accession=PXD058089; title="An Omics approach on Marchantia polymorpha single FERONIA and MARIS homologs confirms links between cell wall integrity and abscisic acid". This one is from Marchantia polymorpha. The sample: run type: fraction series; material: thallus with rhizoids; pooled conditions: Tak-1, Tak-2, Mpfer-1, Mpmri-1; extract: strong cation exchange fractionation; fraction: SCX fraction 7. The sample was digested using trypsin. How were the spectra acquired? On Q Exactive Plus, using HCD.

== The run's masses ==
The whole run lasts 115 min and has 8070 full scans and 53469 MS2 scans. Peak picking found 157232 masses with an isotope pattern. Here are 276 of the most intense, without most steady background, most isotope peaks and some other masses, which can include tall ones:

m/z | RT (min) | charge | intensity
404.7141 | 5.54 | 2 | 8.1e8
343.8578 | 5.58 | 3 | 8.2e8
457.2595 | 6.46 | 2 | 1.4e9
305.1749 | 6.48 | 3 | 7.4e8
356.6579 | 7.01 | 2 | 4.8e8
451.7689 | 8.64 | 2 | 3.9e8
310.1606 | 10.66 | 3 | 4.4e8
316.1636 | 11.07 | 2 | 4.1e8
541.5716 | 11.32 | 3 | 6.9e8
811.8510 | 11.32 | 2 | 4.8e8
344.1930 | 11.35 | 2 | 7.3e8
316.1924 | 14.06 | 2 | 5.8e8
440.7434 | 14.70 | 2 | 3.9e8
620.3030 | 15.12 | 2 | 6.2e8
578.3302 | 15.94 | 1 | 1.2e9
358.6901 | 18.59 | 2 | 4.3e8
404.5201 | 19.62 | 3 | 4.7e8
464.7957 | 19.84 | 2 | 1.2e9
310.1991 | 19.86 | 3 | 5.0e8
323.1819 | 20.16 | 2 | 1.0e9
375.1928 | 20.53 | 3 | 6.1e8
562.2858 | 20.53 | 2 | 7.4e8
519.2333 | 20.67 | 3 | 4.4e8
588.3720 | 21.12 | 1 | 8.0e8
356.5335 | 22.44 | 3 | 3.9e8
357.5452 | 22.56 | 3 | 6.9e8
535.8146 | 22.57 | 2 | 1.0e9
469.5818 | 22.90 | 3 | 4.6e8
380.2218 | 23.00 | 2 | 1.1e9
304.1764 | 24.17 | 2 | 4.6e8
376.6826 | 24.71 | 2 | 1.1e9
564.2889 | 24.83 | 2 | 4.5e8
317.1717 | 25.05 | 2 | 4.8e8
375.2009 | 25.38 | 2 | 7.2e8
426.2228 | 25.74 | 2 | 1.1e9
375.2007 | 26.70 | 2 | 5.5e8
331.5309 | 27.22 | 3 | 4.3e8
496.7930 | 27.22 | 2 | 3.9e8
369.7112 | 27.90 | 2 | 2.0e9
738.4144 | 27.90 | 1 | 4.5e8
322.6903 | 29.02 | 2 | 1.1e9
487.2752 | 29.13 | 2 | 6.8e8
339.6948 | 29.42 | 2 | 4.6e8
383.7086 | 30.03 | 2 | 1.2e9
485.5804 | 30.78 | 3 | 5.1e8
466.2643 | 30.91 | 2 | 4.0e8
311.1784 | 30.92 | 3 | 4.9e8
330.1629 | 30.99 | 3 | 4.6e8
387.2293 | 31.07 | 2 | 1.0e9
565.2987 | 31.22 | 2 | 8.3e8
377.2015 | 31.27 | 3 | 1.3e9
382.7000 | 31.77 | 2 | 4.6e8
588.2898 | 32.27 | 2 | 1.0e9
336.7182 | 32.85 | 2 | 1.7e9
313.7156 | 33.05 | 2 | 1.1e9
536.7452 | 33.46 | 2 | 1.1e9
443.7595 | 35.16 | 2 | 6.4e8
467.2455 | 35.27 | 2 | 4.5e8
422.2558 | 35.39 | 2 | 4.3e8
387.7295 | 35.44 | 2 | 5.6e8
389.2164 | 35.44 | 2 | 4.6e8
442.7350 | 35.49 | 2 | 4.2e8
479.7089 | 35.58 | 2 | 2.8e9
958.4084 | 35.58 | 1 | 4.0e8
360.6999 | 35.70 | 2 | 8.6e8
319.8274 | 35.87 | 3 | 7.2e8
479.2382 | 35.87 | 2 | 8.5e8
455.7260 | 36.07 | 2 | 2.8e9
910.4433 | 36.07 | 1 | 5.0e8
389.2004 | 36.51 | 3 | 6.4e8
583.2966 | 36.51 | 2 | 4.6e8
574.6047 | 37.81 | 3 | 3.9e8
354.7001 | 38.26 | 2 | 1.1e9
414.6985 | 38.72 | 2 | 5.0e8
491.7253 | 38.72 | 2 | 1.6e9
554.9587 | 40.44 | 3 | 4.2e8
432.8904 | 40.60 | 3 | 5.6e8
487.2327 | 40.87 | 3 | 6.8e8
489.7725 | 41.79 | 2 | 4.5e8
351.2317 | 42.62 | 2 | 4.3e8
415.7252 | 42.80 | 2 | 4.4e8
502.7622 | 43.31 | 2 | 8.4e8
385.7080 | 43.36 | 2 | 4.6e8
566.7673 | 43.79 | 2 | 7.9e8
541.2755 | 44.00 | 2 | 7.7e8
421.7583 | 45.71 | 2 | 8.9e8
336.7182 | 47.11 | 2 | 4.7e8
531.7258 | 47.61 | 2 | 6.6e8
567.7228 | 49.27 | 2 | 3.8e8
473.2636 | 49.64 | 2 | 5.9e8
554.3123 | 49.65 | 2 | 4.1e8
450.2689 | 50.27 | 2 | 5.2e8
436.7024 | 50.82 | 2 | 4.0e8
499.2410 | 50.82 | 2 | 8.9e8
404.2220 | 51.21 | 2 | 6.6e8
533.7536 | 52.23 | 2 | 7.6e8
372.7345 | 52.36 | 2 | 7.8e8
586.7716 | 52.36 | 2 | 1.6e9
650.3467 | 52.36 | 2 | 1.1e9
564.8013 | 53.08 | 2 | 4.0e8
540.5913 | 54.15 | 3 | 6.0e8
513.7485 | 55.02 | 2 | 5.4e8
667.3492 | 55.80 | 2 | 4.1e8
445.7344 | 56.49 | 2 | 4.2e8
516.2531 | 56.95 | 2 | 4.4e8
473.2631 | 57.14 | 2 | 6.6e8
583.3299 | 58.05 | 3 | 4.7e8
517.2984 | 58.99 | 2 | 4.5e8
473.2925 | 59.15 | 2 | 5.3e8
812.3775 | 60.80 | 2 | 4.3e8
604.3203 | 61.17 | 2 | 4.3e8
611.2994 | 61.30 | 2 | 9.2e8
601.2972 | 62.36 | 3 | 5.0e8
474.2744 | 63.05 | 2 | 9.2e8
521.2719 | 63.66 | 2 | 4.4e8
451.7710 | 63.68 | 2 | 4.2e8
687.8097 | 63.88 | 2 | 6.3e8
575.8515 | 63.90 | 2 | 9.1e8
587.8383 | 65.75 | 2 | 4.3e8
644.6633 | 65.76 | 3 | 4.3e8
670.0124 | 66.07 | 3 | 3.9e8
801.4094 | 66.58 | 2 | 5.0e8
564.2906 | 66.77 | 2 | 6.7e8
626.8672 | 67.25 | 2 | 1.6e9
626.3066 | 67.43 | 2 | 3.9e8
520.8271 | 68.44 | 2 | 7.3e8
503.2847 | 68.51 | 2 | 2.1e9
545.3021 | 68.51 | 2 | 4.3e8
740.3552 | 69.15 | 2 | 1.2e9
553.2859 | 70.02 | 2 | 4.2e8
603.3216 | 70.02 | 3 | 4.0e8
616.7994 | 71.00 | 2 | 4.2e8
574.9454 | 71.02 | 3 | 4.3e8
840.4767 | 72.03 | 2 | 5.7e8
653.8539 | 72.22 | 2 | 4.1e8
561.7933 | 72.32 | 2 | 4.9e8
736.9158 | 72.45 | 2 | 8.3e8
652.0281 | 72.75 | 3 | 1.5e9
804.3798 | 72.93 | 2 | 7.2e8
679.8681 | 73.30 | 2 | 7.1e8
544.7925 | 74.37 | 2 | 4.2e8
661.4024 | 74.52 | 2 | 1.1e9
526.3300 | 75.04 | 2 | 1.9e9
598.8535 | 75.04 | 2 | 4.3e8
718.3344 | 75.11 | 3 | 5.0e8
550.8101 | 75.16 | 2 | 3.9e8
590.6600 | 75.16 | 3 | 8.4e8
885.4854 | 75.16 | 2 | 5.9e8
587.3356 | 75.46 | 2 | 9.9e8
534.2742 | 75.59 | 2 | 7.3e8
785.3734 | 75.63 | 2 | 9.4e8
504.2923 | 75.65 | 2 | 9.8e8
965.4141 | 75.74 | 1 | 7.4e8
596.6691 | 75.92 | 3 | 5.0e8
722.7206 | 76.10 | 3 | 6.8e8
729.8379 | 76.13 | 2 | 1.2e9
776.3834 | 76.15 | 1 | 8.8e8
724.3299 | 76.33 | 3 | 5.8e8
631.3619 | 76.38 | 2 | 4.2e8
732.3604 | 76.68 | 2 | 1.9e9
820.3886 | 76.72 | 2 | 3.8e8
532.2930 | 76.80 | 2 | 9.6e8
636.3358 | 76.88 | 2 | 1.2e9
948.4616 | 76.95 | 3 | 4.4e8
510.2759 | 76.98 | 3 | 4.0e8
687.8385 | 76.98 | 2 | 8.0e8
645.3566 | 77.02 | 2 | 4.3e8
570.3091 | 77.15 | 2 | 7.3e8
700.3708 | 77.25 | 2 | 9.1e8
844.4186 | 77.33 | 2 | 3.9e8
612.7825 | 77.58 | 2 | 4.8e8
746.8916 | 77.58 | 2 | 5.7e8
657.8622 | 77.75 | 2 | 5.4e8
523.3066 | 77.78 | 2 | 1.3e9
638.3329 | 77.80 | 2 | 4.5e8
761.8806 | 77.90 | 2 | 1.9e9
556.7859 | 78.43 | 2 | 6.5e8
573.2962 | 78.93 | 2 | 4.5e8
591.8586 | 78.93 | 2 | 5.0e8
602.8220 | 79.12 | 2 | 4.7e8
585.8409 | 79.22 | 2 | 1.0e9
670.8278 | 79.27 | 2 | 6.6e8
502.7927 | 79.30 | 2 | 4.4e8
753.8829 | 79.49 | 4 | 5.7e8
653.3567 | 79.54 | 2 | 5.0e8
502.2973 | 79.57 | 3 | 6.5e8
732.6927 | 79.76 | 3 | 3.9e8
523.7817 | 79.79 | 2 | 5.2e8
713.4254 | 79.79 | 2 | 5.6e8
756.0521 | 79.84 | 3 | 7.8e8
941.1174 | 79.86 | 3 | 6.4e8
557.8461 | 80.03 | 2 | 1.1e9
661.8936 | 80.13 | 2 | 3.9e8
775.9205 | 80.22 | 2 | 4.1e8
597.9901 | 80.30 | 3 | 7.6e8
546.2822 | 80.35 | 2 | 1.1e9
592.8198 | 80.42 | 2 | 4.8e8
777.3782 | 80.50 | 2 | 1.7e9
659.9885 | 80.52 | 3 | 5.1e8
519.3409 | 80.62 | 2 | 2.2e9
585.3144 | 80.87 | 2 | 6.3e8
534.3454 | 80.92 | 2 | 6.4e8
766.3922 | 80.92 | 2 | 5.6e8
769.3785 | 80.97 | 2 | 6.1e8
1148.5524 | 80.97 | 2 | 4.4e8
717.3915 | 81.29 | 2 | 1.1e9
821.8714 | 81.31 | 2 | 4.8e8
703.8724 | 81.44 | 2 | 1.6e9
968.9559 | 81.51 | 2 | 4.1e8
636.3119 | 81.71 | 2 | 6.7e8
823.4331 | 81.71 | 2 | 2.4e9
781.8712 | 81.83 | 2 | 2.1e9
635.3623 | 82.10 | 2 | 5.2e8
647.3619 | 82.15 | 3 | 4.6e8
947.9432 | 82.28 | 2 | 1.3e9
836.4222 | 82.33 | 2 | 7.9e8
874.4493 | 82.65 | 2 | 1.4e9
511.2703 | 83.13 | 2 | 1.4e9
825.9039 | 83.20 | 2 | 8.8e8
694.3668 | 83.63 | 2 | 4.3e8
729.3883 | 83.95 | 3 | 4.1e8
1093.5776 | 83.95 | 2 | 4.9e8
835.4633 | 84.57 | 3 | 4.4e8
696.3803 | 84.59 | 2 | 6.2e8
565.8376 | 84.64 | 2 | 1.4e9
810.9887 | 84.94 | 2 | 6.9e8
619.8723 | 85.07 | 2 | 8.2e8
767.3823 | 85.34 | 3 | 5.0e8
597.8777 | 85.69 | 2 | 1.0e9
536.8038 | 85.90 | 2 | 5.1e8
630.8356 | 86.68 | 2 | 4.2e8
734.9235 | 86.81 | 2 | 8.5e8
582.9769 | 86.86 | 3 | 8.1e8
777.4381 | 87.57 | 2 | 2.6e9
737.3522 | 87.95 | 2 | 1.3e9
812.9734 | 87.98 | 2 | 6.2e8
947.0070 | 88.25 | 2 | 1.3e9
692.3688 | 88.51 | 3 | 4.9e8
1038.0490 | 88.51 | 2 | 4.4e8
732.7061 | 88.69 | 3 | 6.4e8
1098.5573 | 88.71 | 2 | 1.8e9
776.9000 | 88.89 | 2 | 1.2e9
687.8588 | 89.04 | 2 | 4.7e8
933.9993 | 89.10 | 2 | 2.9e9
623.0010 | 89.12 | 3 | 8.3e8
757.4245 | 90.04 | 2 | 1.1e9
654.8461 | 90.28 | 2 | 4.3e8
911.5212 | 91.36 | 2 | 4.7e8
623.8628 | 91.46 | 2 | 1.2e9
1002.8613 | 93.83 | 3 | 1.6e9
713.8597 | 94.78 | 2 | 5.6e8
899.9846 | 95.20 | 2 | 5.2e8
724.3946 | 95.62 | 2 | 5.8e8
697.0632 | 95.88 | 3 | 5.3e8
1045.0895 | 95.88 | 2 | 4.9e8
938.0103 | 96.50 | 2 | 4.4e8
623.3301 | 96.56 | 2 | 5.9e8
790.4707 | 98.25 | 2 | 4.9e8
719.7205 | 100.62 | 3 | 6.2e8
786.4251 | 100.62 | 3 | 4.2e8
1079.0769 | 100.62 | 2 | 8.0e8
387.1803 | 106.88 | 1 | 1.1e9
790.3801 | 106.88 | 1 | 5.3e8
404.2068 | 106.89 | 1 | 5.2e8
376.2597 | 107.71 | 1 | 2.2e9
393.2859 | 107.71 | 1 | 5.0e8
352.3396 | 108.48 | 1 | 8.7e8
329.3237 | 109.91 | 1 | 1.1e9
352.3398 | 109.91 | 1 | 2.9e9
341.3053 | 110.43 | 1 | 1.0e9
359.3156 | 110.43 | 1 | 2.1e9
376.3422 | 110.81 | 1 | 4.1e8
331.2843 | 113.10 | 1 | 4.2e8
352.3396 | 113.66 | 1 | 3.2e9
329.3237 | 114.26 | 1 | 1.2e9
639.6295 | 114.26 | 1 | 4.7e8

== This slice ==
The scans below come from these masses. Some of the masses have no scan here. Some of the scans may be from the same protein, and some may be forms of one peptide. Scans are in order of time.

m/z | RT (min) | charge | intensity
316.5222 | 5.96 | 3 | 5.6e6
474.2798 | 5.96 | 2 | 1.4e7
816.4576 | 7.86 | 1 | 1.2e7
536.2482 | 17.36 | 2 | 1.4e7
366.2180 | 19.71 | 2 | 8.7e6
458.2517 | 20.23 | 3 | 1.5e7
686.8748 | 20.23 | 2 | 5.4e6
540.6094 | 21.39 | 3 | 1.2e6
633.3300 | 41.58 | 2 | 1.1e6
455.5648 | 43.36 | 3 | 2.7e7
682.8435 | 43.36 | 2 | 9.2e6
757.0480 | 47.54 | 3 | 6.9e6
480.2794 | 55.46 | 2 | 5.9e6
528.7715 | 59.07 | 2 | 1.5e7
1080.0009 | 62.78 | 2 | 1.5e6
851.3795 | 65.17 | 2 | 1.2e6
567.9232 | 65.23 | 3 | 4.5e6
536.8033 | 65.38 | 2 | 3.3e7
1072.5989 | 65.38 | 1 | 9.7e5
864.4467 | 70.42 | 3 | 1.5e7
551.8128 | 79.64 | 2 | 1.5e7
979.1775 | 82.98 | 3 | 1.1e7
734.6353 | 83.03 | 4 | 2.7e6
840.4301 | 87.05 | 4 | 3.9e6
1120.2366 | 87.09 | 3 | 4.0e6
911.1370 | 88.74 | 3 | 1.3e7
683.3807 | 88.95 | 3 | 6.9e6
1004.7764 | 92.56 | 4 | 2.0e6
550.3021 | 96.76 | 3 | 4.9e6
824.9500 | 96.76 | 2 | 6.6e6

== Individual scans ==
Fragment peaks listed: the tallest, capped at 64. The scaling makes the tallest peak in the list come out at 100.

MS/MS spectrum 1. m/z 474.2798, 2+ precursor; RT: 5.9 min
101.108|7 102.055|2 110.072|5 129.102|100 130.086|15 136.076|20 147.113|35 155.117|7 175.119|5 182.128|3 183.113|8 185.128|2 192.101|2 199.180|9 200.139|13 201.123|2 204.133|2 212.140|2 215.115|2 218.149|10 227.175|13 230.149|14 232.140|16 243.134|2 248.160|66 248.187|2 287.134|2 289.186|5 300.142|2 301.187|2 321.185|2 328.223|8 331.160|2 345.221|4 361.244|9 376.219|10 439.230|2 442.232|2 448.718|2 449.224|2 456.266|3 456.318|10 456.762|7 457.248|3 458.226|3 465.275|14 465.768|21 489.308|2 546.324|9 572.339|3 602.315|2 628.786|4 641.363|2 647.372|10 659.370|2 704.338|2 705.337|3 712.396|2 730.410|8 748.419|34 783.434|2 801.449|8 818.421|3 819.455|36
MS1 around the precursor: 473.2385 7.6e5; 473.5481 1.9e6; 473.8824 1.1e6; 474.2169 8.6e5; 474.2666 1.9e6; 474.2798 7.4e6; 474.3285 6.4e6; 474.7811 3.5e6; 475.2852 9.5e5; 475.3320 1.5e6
Best match: KATTGISAAK
ID confidence: very high
Annotation: y1-H2O 129.102 | y9 819.455 | y1 147.113 | y8 748.419 | p-NH3^2 465.768 | y1-NH3 130.086 | p-H2O^2 465.275 | b2 200.139 | y4 376.219 | y2 218.149 | y7 647.372 | y6 546.324 | b2-NH3 183.113 | b9 801.449 | b8 730.410 | a1 101.108 | y3 289.186 | b2-H2O 182.128 | b6 572.339 | b7-H2O 641.363 | b9-H2O 783.434 | b5-NH3 442.232 | b8-H2O 712.396 | b7 659.370 | b7-H2O^2 321.185 | int. ATTG 331.160 | b3 301.187 | y2-NH3 201.123

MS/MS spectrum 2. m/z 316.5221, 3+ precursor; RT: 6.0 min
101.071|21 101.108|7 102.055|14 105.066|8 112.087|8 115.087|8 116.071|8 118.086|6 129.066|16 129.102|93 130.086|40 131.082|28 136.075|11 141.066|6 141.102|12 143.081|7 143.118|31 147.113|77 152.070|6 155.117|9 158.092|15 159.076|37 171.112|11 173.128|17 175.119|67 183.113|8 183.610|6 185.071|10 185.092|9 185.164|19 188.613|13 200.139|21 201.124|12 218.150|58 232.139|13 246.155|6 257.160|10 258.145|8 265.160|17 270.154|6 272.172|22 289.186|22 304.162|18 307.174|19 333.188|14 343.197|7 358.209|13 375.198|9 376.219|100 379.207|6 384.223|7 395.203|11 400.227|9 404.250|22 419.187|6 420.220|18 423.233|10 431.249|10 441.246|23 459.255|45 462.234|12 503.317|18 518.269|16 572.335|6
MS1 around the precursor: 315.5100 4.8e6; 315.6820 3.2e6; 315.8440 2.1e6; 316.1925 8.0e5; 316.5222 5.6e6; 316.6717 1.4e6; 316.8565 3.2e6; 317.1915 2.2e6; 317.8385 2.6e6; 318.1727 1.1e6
The same neutral mass as scan 1, in a different charge state and at about the same time. Shared peaks include that scan's b2, b6, y1, y2, y3 and y4.
Best match: KATTGISAAK
ID confidence: very high
Annotation: y4 376.219 | y1-H2O 129.102 | y1 147.113 | y2 218.150 | b5 459.255 | y1-NH3 130.086 | b5-H2O 441.246 | y3 289.186 | b2 200.139 | y4-H2O 358.209 | y4^2 188.613 | y2-NH3 201.124 | b2-NH3 183.113 | int. GIS 258.145 | a1 101.108 | b4-H2O 384.223 | int. ISAA 343.197 | b6 572.335

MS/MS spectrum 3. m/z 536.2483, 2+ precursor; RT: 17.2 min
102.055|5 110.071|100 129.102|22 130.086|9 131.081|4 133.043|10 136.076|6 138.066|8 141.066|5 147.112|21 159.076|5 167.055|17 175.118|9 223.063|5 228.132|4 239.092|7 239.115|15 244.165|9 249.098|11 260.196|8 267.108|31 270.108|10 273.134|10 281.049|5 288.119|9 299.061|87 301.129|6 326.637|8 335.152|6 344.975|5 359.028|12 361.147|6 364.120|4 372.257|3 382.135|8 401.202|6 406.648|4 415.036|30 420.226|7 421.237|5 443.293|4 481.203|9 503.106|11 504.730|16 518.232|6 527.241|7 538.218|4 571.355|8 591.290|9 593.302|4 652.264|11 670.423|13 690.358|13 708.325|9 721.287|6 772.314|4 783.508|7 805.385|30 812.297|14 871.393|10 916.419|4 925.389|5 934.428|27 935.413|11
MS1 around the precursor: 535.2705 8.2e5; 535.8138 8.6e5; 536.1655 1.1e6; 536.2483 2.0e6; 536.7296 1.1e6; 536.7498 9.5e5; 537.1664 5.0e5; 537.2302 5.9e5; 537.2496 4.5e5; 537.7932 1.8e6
Best match: HEDVGNC[+57.0215]LK
ID confidence: very high
Annotation: imm(H) 110.071 | b2 267.108 | y7 805.385 | y8 934.428 | y1-H2O 129.102 | y1 147.112 | a2 239.115 | b7 812.297 | y6 690.358 | b2-H2O 249.098 | b6 652.264 | imm(C(cam)) 133.043 | y1-NH3 130.086 | y5 591.290 | b4 481.203 | y2 260.196 | b3 382.135 | b6^2 326.637 | y3 420.226 | p-H2O^2 527.241 | imm(E) 102.055 | b8 925.389 | y8-H2O 916.419 | b3-H2O 364.120 | b7^2 406.648

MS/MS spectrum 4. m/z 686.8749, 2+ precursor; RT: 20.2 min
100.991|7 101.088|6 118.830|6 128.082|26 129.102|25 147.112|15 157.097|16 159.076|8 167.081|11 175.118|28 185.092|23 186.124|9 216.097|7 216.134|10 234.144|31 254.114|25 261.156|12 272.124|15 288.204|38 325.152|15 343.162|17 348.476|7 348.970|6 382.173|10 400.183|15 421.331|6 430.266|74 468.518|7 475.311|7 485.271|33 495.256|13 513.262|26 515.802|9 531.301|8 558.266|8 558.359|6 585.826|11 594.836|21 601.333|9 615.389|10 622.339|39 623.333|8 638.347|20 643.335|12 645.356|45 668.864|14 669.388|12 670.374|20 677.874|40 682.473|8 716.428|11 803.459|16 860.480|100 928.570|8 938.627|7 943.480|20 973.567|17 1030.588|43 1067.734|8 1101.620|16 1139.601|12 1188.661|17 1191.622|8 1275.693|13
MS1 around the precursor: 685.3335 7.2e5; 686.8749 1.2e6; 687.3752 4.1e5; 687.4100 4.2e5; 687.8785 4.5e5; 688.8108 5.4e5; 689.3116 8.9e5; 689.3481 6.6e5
Best match: PSSAGLGSTGKPVSK
ID confidence: very high
Annotation: y9 860.480 | y4 430.266 | y11 1030.588 | p-H2O^2 677.874 | a6 485.271 | y2 234.144 | b6 513.262 | b3-H2O 254.114 | y1-H2O 129.102 | b2 185.092 | y13^2 594.836 | y14^2 638.347 | b11 943.480 | y13 1188.661 | y10 973.567 | b4 343.162 | a2 157.097 | y8 803.459 | y12 1101.620 | b3 272.124 | b5 400.183 | y1 147.112 | b4-H2O 325.152 | y14 1275.693 | b6-H2O 495.256 | b13 1139.601 | b2-H2O 167.081 | y7 716.428 | y13-H2O^2 585.826 | b5-H2O 382.173 | y6 615.389 | y2-H2O 216.134 | y11^2 515.802 | int. GK 186.124 | int. SA 159.076 | int. SAG 216.097 | y5 558.359

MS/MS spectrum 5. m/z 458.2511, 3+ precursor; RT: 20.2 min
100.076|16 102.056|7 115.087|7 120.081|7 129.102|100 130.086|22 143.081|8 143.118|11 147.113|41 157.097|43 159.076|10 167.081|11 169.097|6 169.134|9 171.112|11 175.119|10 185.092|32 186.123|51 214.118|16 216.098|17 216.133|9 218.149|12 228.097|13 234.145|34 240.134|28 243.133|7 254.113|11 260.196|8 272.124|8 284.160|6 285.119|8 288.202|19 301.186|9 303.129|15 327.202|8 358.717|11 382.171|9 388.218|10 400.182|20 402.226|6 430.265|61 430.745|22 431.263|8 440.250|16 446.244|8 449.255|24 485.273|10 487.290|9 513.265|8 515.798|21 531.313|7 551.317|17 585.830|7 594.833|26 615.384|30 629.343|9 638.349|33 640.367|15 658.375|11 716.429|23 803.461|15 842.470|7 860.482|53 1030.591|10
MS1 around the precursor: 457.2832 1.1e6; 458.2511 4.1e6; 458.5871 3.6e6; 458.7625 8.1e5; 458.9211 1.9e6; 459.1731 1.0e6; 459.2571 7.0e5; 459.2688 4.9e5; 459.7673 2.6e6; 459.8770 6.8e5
Same neutral mass as scan 4, at another charge and at about the same time. The peaks in common include that scan's y6, y7, y8, y9, y11, y11^2, y13^2 and y14^2.
Best match: PSSAGLGSTGKPVSK
ID confidence: very high
Annotation: y1-H2O 129.102 | y4 430.265 | y9 860.482 | int. GK 186.123 | a2 157.097 | y1 147.113 | y2 234.145 | y14^2 638.349 | b2 185.092 | y6 615.384 | y13^2 594.833 | y7 716.429 | y1-NH3 130.086 | y9^2 430.745 | y11^2 515.798 | b5 400.182 | y12^2 551.317 | int. SAG 216.098 | y8 803.461 | int. SSAG 303.129 | b3-H2O 254.113 | y7^2 358.717 | int. GL 171.112 | int. GL-CO 143.118 | b2-H2O 167.081 | a6 485.273 | y11 1030.591 | int. SA 159.076 | y14-H2O^2 629.343 | y2-H2O 216.133 | b5-H2O 382.171 | y10^2 487.290 | b6 513.265 | b3 272.124 | y9-H2O 842.470 | y13-H2O^2 585.830 | int. PVS 284.160

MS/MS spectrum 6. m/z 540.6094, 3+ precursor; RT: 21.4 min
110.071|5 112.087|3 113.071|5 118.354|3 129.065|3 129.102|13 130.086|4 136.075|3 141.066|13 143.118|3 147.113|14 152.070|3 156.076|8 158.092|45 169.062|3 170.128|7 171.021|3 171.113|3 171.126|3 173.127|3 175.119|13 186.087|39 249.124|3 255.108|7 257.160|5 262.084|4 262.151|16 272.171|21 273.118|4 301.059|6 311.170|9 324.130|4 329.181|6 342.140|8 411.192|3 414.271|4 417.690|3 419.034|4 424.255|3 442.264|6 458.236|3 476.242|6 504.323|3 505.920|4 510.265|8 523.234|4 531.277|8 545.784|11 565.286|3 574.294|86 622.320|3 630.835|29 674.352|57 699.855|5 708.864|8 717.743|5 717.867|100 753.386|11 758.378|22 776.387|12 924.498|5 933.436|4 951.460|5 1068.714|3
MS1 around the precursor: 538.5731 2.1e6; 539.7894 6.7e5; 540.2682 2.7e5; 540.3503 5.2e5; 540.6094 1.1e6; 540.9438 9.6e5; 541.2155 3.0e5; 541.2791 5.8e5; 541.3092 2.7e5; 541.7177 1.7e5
Best match: NASSIGASRPGSATSTR
ID confidence: very high
Annotation: y15^2 717.867 | y12^2 574.294 | y14^2 674.352 | a2 158.092 | b2 186.087 | y13^2 630.835 | y8-H2O 758.378 | y1 175.119 | y8 776.387 | y11^2 545.784 | y16^2 753.386 | y15-H2O^2 708.864 | b4-H2O 342.140 | y10^2 510.265 | b3-H2O 255.108 | int. SIGA 329.181 | b3 273.118 | y6 622.320 | b2-NH3 169.062 | int. IG-CO 143.118 | y12-H2O^2 565.286 | int. GA 129.065 | int. IG 171.113 | y9-NH3^2 458.236 | imm(R-NH3) 112.087

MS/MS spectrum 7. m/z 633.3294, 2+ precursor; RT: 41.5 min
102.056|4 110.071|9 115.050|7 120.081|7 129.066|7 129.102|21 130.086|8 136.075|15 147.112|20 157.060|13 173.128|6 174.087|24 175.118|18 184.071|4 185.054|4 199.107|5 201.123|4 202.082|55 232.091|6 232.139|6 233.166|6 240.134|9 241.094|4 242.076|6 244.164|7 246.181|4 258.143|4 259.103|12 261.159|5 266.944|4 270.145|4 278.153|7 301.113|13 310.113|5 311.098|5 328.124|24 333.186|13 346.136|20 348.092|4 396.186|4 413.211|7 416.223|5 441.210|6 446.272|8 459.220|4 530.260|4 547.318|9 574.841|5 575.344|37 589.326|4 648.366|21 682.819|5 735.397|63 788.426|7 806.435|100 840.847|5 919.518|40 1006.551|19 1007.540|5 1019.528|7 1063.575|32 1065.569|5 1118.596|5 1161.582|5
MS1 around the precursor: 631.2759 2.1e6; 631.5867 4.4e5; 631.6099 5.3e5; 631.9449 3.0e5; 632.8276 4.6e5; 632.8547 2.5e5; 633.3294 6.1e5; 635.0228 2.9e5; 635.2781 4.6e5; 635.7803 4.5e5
Best match: NSGSLASTTLGTR picked at isotope +1
ID confidence: very high
Annotation: y8 806.435 | y7 735.397 | b2 202.082 | y9 919.518 | y11 1063.575 | b4-H2O 328.124 | a2 174.087 | y6 648.366 | b4 346.136 | y10 1006.551 | y1 175.118 | y3 333.186 | b3 259.103 | y5 547.318 | int. GSL-H2O 240.134 | y4 446.272 | y8-H2O 788.426 | b3-NH3 242.076 | int. SGS 232.091 | int. SL-CO 173.128 | b5-H2O 441.210 | b2-H2O 184.071 | int. SL 201.123 | b2-NH3 185.054 | b3-H2O 241.094 | int. GSL 258.143 | b6 530.260 | b5 459.220

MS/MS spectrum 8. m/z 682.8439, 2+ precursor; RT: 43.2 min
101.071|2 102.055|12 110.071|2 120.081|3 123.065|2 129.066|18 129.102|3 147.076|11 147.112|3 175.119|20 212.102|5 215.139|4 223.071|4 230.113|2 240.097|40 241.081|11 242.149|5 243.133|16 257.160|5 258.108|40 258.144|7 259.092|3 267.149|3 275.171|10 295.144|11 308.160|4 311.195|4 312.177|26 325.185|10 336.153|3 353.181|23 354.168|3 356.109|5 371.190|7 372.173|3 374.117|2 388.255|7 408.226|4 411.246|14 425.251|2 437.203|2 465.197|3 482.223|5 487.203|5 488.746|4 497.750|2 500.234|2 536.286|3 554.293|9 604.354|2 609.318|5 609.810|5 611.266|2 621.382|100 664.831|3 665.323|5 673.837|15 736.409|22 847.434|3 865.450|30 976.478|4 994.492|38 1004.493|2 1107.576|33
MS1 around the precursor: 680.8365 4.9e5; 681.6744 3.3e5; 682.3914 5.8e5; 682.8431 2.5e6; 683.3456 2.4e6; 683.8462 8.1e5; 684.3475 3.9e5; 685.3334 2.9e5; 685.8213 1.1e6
Best match: EQLEEDPIVHR
ID confidence: very high
Annotation: y5 621.382 | b2-H2O 240.097 | b2 258.108 | y8 994.492 | y9 1107.576 | y7 865.450 | y2 312.177 | b3-H2O 353.181 | y6 736.409 | y1 175.119 | int. LE 243.133 | p-H2O^2 673.837 | y3 411.246 | a1 102.055 | b2-NH3 241.081 | y9^2 554.293 | b3 371.190 | b4-H2O 482.223 | int. LEED 487.203 | y10-NH3^2 609.810 | int. QL 242.149 | y10-H2O^2 609.318 | int. EED-H2O 356.109 | int. LE-CO 215.139 | y8-H2O 976.478 | y5^2 311.195 | y8-H2O^2 488.746 | int. LEE 372.173 | b3-NH3 354.168 | y7-H2O 847.434 | int. EE 259.092 | y8^2 497.750 | int. EED 374.117 | b4 500.234 | y5-NH3 604.354 | a2 230.113 | imm(H) 110.071 | b5-H2O 611.266 | imm(Q) 101.071

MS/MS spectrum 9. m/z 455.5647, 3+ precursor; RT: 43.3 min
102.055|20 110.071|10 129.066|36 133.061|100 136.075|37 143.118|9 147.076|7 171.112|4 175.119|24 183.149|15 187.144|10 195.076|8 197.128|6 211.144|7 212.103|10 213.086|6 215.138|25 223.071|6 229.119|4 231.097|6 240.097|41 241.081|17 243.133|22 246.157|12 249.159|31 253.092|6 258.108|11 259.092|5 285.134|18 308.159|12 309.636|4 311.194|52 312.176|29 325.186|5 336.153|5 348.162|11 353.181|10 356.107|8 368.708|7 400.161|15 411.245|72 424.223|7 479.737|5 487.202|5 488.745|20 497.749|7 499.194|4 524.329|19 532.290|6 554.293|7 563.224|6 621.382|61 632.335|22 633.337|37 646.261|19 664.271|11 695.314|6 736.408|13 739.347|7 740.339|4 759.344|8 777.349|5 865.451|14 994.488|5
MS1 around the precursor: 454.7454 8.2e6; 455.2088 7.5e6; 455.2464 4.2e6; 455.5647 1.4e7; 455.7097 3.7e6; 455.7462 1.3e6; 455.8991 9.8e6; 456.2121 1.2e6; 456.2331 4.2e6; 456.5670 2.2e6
The same neutral mass as scan 8, at another charge and at about the same time. Recurring here: scan 8's y3, y5, y5^2, y6, y7, y8, y8^2 and y9^2.
Best match: EQLEEDPIVHR
ID confidence: very high
Annotation: y3 411.245 | y5 621.382 | y5^2 311.194 | b2-H2O 240.097 | y2 312.176 | int. LE-CO 215.138 | y1 175.119 | int. LE 243.133 | a1 102.055 | y8-H2O^2 488.745 | y4 524.329 | b2-NH3 241.081 | int. PI-CO 183.149 | y7 865.451 | y6 736.408 | b2 258.108 | imm(H) 110.071 | b3-H2O 353.181 | y7-H2O^2 424.223 | y9^2 554.293 | y8^2 497.749 | int. PI 211.144 | y6^2 368.708 | int. EE-CO 231.097 | int. DP 213.086 | int. LEED 487.202 | y8 994.488 | int. EE 259.092

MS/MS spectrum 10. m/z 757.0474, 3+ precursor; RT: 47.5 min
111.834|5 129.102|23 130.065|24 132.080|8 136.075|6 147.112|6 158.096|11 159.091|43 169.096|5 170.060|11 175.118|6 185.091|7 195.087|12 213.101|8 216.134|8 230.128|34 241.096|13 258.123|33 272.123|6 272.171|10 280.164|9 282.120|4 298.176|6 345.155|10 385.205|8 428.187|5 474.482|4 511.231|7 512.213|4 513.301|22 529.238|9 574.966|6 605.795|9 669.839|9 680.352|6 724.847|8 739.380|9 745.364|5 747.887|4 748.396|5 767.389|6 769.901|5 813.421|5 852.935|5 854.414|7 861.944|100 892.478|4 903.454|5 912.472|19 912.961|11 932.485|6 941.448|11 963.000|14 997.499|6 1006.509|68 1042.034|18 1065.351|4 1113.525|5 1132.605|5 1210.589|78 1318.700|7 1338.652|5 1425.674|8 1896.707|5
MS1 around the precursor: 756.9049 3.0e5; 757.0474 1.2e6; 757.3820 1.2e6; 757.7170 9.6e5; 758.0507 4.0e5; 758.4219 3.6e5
Best match: WASTTPSLSKPATSSSTTTTTR
ID confidence: very high
Annotation: y17^2 861.944 | y12 1210.589 | y20^2 1006.509 | imm(W) 159.091 | a2 230.128 | b2 258.123 | int. PSLSK 513.301 | y18^2 912.472 | y21^2 1042.034 | y19^2 963.000 | y9 941.448 | b3 345.155 | b5-H2O 529.238 | y12^2 605.795 | int. PSL-H2O 280.164 | y13^2 669.839 | int. SK 216.134 | int. PSLS 385.205 | y8 854.414 | int. PS 185.091 | int. PSL 298.176 | y6 680.352 | b20^2 997.499 | y7 767.389 | y1 175.118 | int. PA 169.096 | y15^2 769.901 | b4-H2O 428.187 | y11 1113.525 | y17-H2O^2 852.935 | y18-H2O^2 903.454 | y16^2 813.421

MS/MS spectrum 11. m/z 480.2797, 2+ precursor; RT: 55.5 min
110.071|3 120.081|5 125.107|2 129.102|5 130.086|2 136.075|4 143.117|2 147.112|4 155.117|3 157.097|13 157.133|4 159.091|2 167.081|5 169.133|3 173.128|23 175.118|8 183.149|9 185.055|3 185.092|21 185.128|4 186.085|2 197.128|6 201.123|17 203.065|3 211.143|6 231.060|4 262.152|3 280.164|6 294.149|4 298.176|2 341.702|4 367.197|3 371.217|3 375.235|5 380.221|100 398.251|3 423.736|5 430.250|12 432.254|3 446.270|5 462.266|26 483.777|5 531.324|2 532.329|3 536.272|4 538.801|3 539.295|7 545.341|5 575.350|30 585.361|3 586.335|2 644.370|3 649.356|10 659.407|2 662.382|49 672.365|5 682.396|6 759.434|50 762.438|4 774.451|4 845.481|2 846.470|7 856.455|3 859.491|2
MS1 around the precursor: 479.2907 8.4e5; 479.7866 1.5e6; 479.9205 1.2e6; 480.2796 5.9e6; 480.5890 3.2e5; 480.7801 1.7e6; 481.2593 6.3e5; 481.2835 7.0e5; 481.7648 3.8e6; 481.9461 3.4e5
Best match: LSPSLSLSR
ID confidence: very high
Annotation: y7^2 380.221 | y7 759.434 | y6 662.382 | y5 575.350 | y4 462.266 | a2 173.128 | int. SP 185.092 | b2 201.123 | int. SP-CO 157.097 | y1 175.118 | y8 846.470 | b3-H2O 280.164 | int. SP-H2O 167.081 | y8^2 423.736 | y3 375.235 | y7-H2O^2 371.217 | y6-H2O 644.370 | y2 262.152 | b4-H2O 367.197 | b3 298.176

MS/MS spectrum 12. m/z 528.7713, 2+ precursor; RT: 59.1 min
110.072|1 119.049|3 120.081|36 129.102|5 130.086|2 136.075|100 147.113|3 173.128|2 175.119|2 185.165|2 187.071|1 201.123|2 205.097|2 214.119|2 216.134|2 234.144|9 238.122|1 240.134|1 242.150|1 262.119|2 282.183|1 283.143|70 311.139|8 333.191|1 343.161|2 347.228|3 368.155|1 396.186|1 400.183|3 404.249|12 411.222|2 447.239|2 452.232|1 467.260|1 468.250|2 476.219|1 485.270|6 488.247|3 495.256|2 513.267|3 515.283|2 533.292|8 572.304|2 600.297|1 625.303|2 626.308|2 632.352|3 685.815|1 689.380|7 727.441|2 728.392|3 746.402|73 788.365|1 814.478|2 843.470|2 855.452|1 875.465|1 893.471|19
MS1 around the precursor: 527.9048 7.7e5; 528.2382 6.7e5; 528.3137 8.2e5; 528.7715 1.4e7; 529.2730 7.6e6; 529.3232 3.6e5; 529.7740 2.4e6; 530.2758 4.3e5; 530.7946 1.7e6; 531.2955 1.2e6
Best match: YFGGVEGLSK
ID confidence: very high
Annotation: imm(Y) 136.075 | y8 746.402 | a2 283.143 | imm(F) 120.081 | y9 893.471 | y4 404.249 | y2 234.144 | b2 311.139 | y5 533.292 | y7 689.380 | y1-H2O 129.102 | y8-H2O 728.392 | y3 347.228 | y1 147.113 | y1-NH3 130.086 | int. LS-CO 173.128 | int. GGV 214.119 | y9^2 447.239 | int. GGVE 343.161 | y5-H2O 515.283 | int. LS 201.123 | int. FG 205.097 | int. FGG 262.119 | y2-H2O 216.134 | int. EG 187.071 | y9-H2O 875.465

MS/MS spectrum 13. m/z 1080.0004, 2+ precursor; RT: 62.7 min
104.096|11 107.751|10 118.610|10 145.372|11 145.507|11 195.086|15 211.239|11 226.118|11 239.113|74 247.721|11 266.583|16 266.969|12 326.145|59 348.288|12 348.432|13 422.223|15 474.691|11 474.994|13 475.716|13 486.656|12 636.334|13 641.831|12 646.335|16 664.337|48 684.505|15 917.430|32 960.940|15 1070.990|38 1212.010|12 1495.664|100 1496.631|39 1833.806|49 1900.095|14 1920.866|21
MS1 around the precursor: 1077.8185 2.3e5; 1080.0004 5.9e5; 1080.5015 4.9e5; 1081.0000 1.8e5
Best match: THSPQLPSDENSMEALTSSK
ID confidence: low
Annotation: y14 1495.664 | b2 239.113 | b3 326.145 | b6 664.337 | p-H2O^2 1070.990 | y17^2 917.430 | y18 1920.866 | b6-H2O 646.335 | y18^2 960.940 | y4 422.223 | int. PQ 226.118

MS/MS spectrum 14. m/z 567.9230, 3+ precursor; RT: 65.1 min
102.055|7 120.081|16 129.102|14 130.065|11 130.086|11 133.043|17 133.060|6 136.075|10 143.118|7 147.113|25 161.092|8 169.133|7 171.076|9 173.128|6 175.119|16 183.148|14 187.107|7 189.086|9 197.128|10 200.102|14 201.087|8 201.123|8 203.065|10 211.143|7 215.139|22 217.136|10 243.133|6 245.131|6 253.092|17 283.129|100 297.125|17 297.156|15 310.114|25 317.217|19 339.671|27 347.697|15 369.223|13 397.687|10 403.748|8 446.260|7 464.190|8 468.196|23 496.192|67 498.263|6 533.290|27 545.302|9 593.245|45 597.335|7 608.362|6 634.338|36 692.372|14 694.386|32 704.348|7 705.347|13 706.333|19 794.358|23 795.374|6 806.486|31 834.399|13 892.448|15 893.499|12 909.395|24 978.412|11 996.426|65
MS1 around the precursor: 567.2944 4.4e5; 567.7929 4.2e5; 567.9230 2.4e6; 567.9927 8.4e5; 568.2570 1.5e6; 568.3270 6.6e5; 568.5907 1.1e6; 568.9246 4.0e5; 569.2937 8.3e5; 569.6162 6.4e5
Best match: DHGWPISDC[+57.0215]TSEGLK
ID confidence: very high
Annotation: b4 496.192 | y9 996.426 | b5 593.245 | y6 634.338 | y5 533.290 | y1 147.113 | b3 310.114 | y8 909.395 | a4 468.196 | b6 706.333 | y3 317.217 | b2 253.092 | b5^2 297.125 | imm(C(cam)) 133.043 | y1-H2O 129.102 | int. PI-CO 183.148 | y1-NH3 130.086 | y9-H2O 978.412 | y7^2 397.687 | int. SD 203.065 | int. TS-H2O 171.076 | int. TS 189.086 | int. IS 201.123 | int. TS-CO 161.092 | int. PI 211.143 | y4 446.260 | imm(E) 102.055 | int. IS-CO 173.128

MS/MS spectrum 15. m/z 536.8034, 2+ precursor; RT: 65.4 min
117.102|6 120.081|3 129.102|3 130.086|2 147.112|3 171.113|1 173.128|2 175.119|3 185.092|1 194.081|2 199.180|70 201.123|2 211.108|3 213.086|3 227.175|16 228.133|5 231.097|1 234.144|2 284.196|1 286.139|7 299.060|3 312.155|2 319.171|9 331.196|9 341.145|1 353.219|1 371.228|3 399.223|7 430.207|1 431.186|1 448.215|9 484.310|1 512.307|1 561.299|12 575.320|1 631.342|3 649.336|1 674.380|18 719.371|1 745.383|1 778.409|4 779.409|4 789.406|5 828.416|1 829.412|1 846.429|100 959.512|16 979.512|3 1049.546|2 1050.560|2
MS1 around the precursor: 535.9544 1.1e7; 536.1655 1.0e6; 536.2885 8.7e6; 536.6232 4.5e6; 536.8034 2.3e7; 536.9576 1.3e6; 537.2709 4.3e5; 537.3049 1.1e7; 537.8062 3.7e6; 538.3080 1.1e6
Best match: IIGDLIEGSR
ID confidence: very high
Annotation: y8 846.429 | a2 199.180 | y6 674.380 | y9 959.512 | b2 227.175 | y5 561.299 | y3 319.171 | y4 448.215 | b4 399.223 | int. IGD 286.139 | y7 789.406 | y1 175.119 | a4 371.228 | a5 484.310 | y8-H2O isotope 829.412 | y8-H2O 828.416 | y4-NH3 431.186 | y4-H2O 430.207 | int. IG 171.113 | b3 284.196 | b5 512.307

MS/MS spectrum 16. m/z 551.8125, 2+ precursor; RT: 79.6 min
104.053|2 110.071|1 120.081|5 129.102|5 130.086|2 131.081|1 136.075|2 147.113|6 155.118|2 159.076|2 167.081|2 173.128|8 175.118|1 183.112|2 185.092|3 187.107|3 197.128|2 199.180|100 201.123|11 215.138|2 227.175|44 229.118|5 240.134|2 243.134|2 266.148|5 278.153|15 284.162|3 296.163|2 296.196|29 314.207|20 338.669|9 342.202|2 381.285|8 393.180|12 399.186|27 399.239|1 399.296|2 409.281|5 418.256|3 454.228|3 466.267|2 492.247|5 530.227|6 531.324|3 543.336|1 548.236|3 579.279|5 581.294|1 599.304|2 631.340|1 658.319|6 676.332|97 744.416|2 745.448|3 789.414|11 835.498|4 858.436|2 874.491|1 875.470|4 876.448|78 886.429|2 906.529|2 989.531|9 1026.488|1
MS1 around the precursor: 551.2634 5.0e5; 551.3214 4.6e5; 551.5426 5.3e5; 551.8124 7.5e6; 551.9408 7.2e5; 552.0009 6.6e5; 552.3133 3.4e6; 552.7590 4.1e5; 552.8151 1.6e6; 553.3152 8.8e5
Best match: LLSLPSVDMK
ID confidence: very high
Annotation: a2 199.180 | y6 676.332 | y8 876.448 | b2 227.175 | b3-H2O 296.196 | int. PSVD 399.186 | b3 314.207 | y2 278.153 | y3 393.180 | y7 789.414 | int. LS 201.123 | y6^2 338.669 | y9 989.531 | int. LS-CO 173.128 | y1 147.113 | int. PSVDM 530.227 | y6-H2O 658.319 | y5 579.279 | b4-H2O 409.281 | y4 492.247 | y1-H2O 129.102 | int. PSV-H2O 266.148 | int. PS 185.092 | int. SV 187.107 | int. PSV 284.162 | int. PS-H2O 167.081 | y1-NH3 130.086 | imm(M) 104.053 | y8-H2O 858.436 | int. LS-H2O 183.112

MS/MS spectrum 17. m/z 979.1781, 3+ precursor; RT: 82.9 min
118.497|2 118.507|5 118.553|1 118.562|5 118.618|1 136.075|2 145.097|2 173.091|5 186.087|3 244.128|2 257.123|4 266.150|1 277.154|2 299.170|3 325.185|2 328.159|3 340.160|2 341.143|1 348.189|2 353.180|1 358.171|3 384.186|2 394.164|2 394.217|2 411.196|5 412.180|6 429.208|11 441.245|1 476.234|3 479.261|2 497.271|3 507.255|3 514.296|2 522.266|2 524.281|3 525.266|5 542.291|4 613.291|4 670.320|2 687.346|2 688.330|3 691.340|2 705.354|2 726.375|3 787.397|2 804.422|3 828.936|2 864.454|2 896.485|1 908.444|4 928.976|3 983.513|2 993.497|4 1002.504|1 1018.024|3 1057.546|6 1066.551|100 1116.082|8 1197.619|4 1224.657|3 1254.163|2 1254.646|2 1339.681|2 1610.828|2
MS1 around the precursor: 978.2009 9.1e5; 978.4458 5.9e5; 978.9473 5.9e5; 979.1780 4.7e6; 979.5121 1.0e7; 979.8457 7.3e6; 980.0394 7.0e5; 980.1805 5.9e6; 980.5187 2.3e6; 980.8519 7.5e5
Best match: TAANAIYVPPAQQGTIDLQSGILHAEEK
ID confidence: very high
Annotation: y20^2 1066.551 | b5 429.208 | y21^2 1116.082 | b5-NH3 412.180 | y20-H2O^2 1057.546 | b5-H2O 411.196 | b2 173.091 | b6-NH3 525.266 | b6 542.291 | y5 613.291 | int. QQ 257.123 | b12 1197.619 | b4 358.171 | y19^2 1018.024 | y11 1224.657 | y4 476.234 | y6 726.375 | b7-NH3 688.330 | b6-H2O 524.281 | int. AN 186.087 | int. NAI 299.170 | int. AQQ 328.159 | b8 804.422 | a2 145.097 | y9 983.513 | b3 244.128 | b7 705.354 | b8-NH3 787.397 | y12 1339.681 | y23^2 1254.163 | b4-H2O 340.160 | y15 1610.828 | imm(Y) 136.075 | int. PPAQQ 522.266 | int. AIY 348.189 | a6 514.296 | b7-H2O 687.346 | int. IY 277.154 | int. PPA 266.150 | y8 896.485 | b4-NH3 341.143

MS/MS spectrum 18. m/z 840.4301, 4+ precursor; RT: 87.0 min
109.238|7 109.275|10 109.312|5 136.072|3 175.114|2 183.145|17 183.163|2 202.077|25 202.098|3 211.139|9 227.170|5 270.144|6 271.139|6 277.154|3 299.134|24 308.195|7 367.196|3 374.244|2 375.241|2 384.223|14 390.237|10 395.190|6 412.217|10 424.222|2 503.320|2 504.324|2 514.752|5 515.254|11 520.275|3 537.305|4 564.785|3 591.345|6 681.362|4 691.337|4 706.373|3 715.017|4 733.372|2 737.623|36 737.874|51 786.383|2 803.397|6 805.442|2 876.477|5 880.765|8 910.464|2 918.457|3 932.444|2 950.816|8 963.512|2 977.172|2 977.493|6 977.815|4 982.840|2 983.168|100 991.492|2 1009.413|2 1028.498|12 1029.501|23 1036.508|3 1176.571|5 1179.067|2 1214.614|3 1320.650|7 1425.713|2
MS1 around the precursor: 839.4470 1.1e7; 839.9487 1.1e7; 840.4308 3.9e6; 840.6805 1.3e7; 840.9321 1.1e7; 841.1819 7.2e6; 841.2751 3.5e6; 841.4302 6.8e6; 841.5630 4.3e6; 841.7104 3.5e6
Best match: SNPLPPLPDQVFVRPDEDLTHDAVDTTLTR
ID confidence: high
Annotation: y26^3 983.168 | b3 299.134 | a4 384.223 | b28^3 1028.498 | b4 412.217 | y25^3 950.816 | y23^3 880.765 | int. PLP 308.195 | y23^2 1320.650 | a3 271.139 | b4-NH3 395.190 | y5 591.345 | y8 876.477 | int. PPLPD 520.275 | y10^2 564.785 | y6 706.373 | y21^2 1214.614 | y24^3 918.457 | y9 991.492 | y25^2 1425.713 | y7 805.442

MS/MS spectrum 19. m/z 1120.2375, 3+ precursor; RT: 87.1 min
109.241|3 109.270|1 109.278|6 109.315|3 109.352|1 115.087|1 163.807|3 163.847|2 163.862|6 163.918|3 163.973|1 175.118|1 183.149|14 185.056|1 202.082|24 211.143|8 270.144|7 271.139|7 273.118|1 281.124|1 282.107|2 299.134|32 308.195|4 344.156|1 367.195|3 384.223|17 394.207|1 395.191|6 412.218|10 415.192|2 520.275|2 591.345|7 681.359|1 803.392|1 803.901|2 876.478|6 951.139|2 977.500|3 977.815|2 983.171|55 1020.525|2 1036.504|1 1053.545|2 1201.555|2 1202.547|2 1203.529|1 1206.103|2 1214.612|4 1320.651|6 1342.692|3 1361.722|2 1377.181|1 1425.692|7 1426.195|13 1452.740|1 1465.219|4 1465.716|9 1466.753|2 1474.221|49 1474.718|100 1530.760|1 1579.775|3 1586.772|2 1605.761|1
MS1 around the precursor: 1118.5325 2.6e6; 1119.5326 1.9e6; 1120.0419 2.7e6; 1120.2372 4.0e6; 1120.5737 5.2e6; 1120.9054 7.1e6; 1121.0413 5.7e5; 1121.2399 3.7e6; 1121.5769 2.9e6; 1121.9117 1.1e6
The same neutral mass as scan 18, at another charge and at about the same time. Shared peaks include that scan's b3, b4, y5, y8, y21^2, y23^2 and y25^2.
Best match: SNPLPPLPDQVFVRPDEDLTHDAVDTTLTR
ID confidence: high
Annotation: y26^2 isotope 1474.718 | y26^2 1474.221 | b3 299.134 | b2 202.082 | a4 384.223 | int. PL-CO 183.149 | b26-H2O^2 1426.195 | b4 412.218 | y26-NH3^2 1465.716 | int. PL 211.143 | y5 591.345 | a3 271.139 | y25^2 1425.692 | y23^2 1320.651 | b4-NH3 395.191 | y8 876.478 | y26-H2O^2 1465.219 | int. PLP 308.195 | y21^2 1214.612 | y12 1342.692 | y14 1586.772 | int. PPLPD 520.275 | b3-NH3 282.107 | y21-NH3^2 1206.103 | y1 175.118 | y24^2 1377.181 | y27^2 1530.760 | b4-H2O 394.207 | b3-H2O 281.124 | b2-NH3 185.056

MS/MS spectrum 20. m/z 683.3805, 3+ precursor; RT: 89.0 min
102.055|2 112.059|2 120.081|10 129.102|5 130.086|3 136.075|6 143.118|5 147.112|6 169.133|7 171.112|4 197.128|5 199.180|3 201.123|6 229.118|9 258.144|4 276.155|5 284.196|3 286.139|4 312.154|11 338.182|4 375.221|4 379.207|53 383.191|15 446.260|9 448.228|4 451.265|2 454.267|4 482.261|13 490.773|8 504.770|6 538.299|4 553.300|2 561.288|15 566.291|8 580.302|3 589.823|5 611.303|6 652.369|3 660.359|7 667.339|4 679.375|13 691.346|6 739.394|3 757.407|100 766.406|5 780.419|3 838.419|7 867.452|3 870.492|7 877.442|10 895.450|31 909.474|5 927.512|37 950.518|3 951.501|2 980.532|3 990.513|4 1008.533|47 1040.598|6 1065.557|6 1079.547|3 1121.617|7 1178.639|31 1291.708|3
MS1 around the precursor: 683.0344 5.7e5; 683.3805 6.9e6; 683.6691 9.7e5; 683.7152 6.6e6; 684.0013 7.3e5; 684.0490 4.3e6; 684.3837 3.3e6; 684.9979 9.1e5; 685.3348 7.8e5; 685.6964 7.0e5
Best match: VEISHISELIGLPVDAVEK
ID confidence: very high
Annotation: y7 757.407 | y7^2 379.207 | b9 1008.533 | y9 927.512 | b8 895.450 | b11 1178.639 | int. PVDA 383.191 | y5 561.288 | b6 679.375 | int. PVDAV 482.261 | int. PVD 312.154 | b8-H2O 877.442 | y4 446.260 | b2 229.118 | b5 566.291 | int. PV-CO 169.133 | y8 870.492 | b10 1121.617 | y6 660.359 | int. PVDAVE 611.303 | a2 201.123 | b9^2 504.770 | y1 147.112 | y10 1040.598 | int. PV 197.128 | y1-H2O 129.102 | int. IG-CO 143.118 | b7 766.406 | b11^2 589.823 | y2 276.155 | y2-H2O 258.144 | y3 375.221 | int. ISH 338.182 | b8^2 448.228 | a5 538.299 | int. VDA 286.139 | int. IG 171.112 | a9 980.532 | a8 867.452 | y7-H2O 739.394 | y1-NH3 130.086 | int. LIG 284.196 | imm(E) 102.055 | int. ISHI 451.265

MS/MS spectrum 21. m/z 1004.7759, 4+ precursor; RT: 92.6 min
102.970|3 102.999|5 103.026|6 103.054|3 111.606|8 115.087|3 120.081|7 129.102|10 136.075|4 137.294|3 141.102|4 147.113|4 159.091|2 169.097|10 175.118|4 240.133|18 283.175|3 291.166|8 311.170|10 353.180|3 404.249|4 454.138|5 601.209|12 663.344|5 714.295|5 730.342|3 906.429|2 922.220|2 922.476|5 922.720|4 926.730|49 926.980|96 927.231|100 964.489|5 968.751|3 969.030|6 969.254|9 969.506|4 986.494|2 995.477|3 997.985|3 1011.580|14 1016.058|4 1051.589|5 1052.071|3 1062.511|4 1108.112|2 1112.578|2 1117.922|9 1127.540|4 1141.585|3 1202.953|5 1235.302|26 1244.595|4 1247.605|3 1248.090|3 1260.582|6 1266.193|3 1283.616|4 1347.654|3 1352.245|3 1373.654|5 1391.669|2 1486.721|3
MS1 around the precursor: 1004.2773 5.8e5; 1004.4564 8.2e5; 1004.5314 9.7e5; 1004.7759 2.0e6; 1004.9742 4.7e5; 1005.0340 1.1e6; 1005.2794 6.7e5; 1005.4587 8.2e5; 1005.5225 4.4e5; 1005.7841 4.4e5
Best match: AAPAPPSAPSTSYNATSEVLAHAIEIQEAKPEEAIAILR picked at isotope +2
ID confidence: moderate
Next best: AAPAPPSAPSTSYN[+0.9840]ATSEVLAHAIEIQEAKPEEAIAILR picked at isotope +1 (very low)
Deamidation and a 13C precursor both add about 1 Da.
Annotation (best match): y35^3 1235.302 | b3 240.133 | y9 1011.580 | b4 311.170 | y31^3 1117.922 | y34^3 1202.953 | y19^2 1051.589 | b8 663.344 | y1 175.118 | y18^2 1016.058 | y11^3 404.249 | imm(Y) 136.075 | y37^4 968.751 | a4 283.175 | a2 115.087 | int. APPS 353.180 | y32^3 1141.585 | y20^2 1108.112

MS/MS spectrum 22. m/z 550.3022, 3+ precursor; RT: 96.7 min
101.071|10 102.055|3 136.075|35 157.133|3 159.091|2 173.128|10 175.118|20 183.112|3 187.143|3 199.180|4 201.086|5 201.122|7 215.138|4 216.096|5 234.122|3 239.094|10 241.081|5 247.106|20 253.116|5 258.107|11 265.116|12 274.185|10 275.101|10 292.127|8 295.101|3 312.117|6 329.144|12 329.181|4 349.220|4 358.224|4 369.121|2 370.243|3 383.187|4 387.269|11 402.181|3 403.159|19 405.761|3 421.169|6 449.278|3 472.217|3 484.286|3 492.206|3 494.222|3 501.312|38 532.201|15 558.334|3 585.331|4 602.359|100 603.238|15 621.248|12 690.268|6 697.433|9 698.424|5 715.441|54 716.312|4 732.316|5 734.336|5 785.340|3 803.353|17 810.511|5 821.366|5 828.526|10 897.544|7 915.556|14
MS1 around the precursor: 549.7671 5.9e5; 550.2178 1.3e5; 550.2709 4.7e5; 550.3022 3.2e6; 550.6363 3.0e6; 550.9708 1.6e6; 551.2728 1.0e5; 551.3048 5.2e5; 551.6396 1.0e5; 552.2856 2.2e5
Best match: EYQEALSLLTNLVR
ID confidence: very high
Annotation: y5 602.359 | y6 715.441 | y4 501.312 | imm(Y) 136.075 | y1 175.118 | b3-H2O 403.159 | b7-H2O 803.353 | b5-H2O 603.238 | b4-H2O 532.201 | y8 915.556 | int. QEA 329.144 | b5 621.248 | a2 265.116 | y3 387.269 | int. QE 258.107 | imm(Q) 101.071 | y2 274.185 | y7 828.526 | b2-H2O 275.101 | int. LS-CO 173.128 | y6-H2O 697.433 | int. YQ 292.127 | int. LS 201.122 | y8-H2O 897.544 | b3 421.169 | b6 734.336 | int. EA 201.086 | b7 821.366 | y7-H2O 810.511 | int. TN 216.096 | y6-H2O^2 349.220 | int. LTN 329.181 | int. LT 215.138 | y6^2 358.224 | y5-NH3 585.331 | int. LS-H2O 183.112 | y7-H2O^2 405.761 | y8-H2O^2 449.278 | int. YQEA 492.206 | y4-NH3 484.286 | a1 102.055 | y3-NH3 370.243 | int. LT-CO 187.143

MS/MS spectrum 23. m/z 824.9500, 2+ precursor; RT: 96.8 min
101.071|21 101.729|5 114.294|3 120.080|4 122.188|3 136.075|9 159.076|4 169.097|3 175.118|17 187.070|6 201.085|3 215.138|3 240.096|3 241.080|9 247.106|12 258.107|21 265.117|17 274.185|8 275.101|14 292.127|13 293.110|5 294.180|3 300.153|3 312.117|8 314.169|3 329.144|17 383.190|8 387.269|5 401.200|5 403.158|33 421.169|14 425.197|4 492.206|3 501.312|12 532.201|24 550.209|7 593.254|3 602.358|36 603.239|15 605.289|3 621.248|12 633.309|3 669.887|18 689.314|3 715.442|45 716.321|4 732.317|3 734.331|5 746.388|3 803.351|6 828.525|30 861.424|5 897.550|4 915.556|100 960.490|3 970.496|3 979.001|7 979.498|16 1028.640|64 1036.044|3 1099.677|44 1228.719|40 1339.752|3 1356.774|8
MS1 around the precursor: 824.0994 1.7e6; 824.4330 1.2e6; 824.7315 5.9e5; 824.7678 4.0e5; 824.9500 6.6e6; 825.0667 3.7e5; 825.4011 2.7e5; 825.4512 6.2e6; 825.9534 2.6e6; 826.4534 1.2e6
Same neutral mass as scan 22, at another charge and at about the same time. The peaks in common include scan 22's y1, y2, y3, y4, y5, y6, y7 and y8.
Best match: EYQEALSLLTNLVR
ID confidence: very high
Annotation: y8 915.556 | y9 1028.640 | y6 715.442 | y10 1099.677 | y11 1228.719 | y5 602.358 | b3-H2O 403.158 | y7 828.525 | b4-H2O 532.201 | int. QE 258.107 | imm(Q) 101.071 | y12-H2O^2 669.887 | y1 175.118 | int. QEA 329.144 | a2 265.117 | b5-H2O 603.239 | b3 421.169 | b2-H2O 275.101 | int. YQ 292.127 | y4 501.312 | b5 621.248 | imm(Y) 136.075 | y12 1356.774 | y2 274.185 | b4 550.209 | b7-H2O 803.351 | b6 734.331 | b2 293.110 | int. EALS 401.200 | y3 387.269 | b6-H2O 716.321 | y8-H2O 897.550 | int. YQEA 492.206 | y12-NH3 1339.752 | int. EA 201.085 | int. QE-H2O 240.096 | int. EAL 314.169 | a5 593.254 | int. LT 215.138

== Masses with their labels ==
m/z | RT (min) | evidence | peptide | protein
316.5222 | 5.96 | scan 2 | KATTGISAAK | Ig-like domain-containing protein (A0A2R6XCJ3)
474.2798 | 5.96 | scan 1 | KATTGISAAK | Ig-like domain-containing protein (A0A2R6XCJ3)
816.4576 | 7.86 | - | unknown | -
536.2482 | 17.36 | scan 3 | HEDVGNC[+57.0215]LK | Ig-like domain-containing protein (A0A2R6XCJ3)
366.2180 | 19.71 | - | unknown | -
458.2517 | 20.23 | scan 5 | PSSAGLGSTGKPVSK | Ig-like domain-containing protein (A0A2R6XCJ3)
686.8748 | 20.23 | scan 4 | PSSAGLGSTGKPVSK | Ig-like domain-containing protein (A0A2R6XCJ3)
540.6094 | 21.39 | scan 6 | NASSIGASRPGSATSTR | Ig-like domain-containing protein (A0A2R6XCJ3)
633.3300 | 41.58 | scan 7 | NSGSLASTTLGTR picked at isotope +1 | Ig-like domain-containing protein (A0A2R6XCJ3)
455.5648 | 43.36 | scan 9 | EQLEEDPIVHR | PCI domain-containing protein (A0A176VSE1)
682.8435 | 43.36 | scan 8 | EQLEEDPIVHR | PCI domain-containing protein (A0A176VSE1)
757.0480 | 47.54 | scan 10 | WASTTPSLSKPATSSSTTTTTR | Ig-like domain-containing protein (A0A2R6XCJ3)
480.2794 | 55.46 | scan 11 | LSPSLSLSR | Ig-like domain-containing protein (A0A2R6XCJ3)
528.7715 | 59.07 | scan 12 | YFGGVEGLSK | Ig-like domain-containing protein (A0A2R6XCJ3)
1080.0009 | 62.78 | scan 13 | THSPQLPSDENSMEALTSSK (uncertain) | Ig-like domain-containing protein (A0A2R6XCJ3), if the peptide is right
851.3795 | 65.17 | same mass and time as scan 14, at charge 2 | DHGWPISDC[+57.0215]TSEGLK | Terpene cyclase/mutase family member (A0A176VI91)
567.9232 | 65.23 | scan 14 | DHGWPISDC[+57.0215]TSEGLK | Terpene cyclase/mutase family member (A0A176VI91)
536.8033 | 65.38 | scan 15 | IIGDLIEGSR | Ig-like domain-containing protein (A0A2R6XCJ3)
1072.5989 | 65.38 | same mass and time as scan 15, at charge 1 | IIGDLIEGSR | Ig-like domain-containing protein (A0A2R6XCJ3)
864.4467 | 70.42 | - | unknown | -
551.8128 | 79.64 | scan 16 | LLSLPSVDMK | Ig-like domain-containing protein (A0A2R6XCJ3)
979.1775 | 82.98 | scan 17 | TAANAIYVPPAQQGTIDLQSGILHAEEK | PCI domain-containing protein (A0A176VSE1)
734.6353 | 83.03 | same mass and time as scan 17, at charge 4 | TAANAIYVPPAQQGTIDLQSGILHAEEK | PCI domain-containing protein (A0A176VSE1)
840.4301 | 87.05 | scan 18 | SNPLPPLPDQVFVRPDEDLTHDAVDTTLTR | Terpene cyclase/mutase family member (A0A176VI91)
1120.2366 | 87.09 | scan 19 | SNPLPPLPDQVFVRPDEDLTHDAVDTTLTR | Terpene cyclase/mutase family member (A0A176VI91)
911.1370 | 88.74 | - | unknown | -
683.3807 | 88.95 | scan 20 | VEISHISELIGLPVDAVEK | PCI domain-containing protein (A0A176VSE1)
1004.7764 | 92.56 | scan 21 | AAPAPPSAPSTSYNATSEVLAHAIEIQEAKPEEAIAILR picked at isotope +2 (uncertain) | PCI domain-containing protein (A0A176VSE1)
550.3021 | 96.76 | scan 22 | EYQEALSLLTNLVR | PCI domain-containing protein (A0A176VSE1)
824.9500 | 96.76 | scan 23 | EYQEALSLLTNLVR | PCI domain-containing protein (A0A176VSE1)

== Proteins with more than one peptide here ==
- Scans 1, 2, 3, 4, 5, 6, 7, 10, 11, 12, 15 and 16: 10 peptides of Ig-like domain-containing protein (MARPO_0023s0068, A0A2R6XCJ3). These scans cover residues 72-88, 118-127, 191-203, 224-238, 266-287, 369-377, 437-446, 737-745, 894-903 and 973-982 of its 1885 residues. Scan 13 may belong here too.
- Scans 8, 9, 17, 20, 21, 22 and 23: 5 peptides of PCI domain-containing protein (AXG93_620s1090, A0A176VSE1). These scans cover residues 122-160, 272-285, 325-352, 440-450 and 474-492 of its 552 residues.
- Scans 14, 18 and 19: 2 peptides of Terpene cyclase/mutase family member (AXG93_3818s1210, A0A176VI91). These scans cover residues 71-100 and 478-492 of its 758 residues.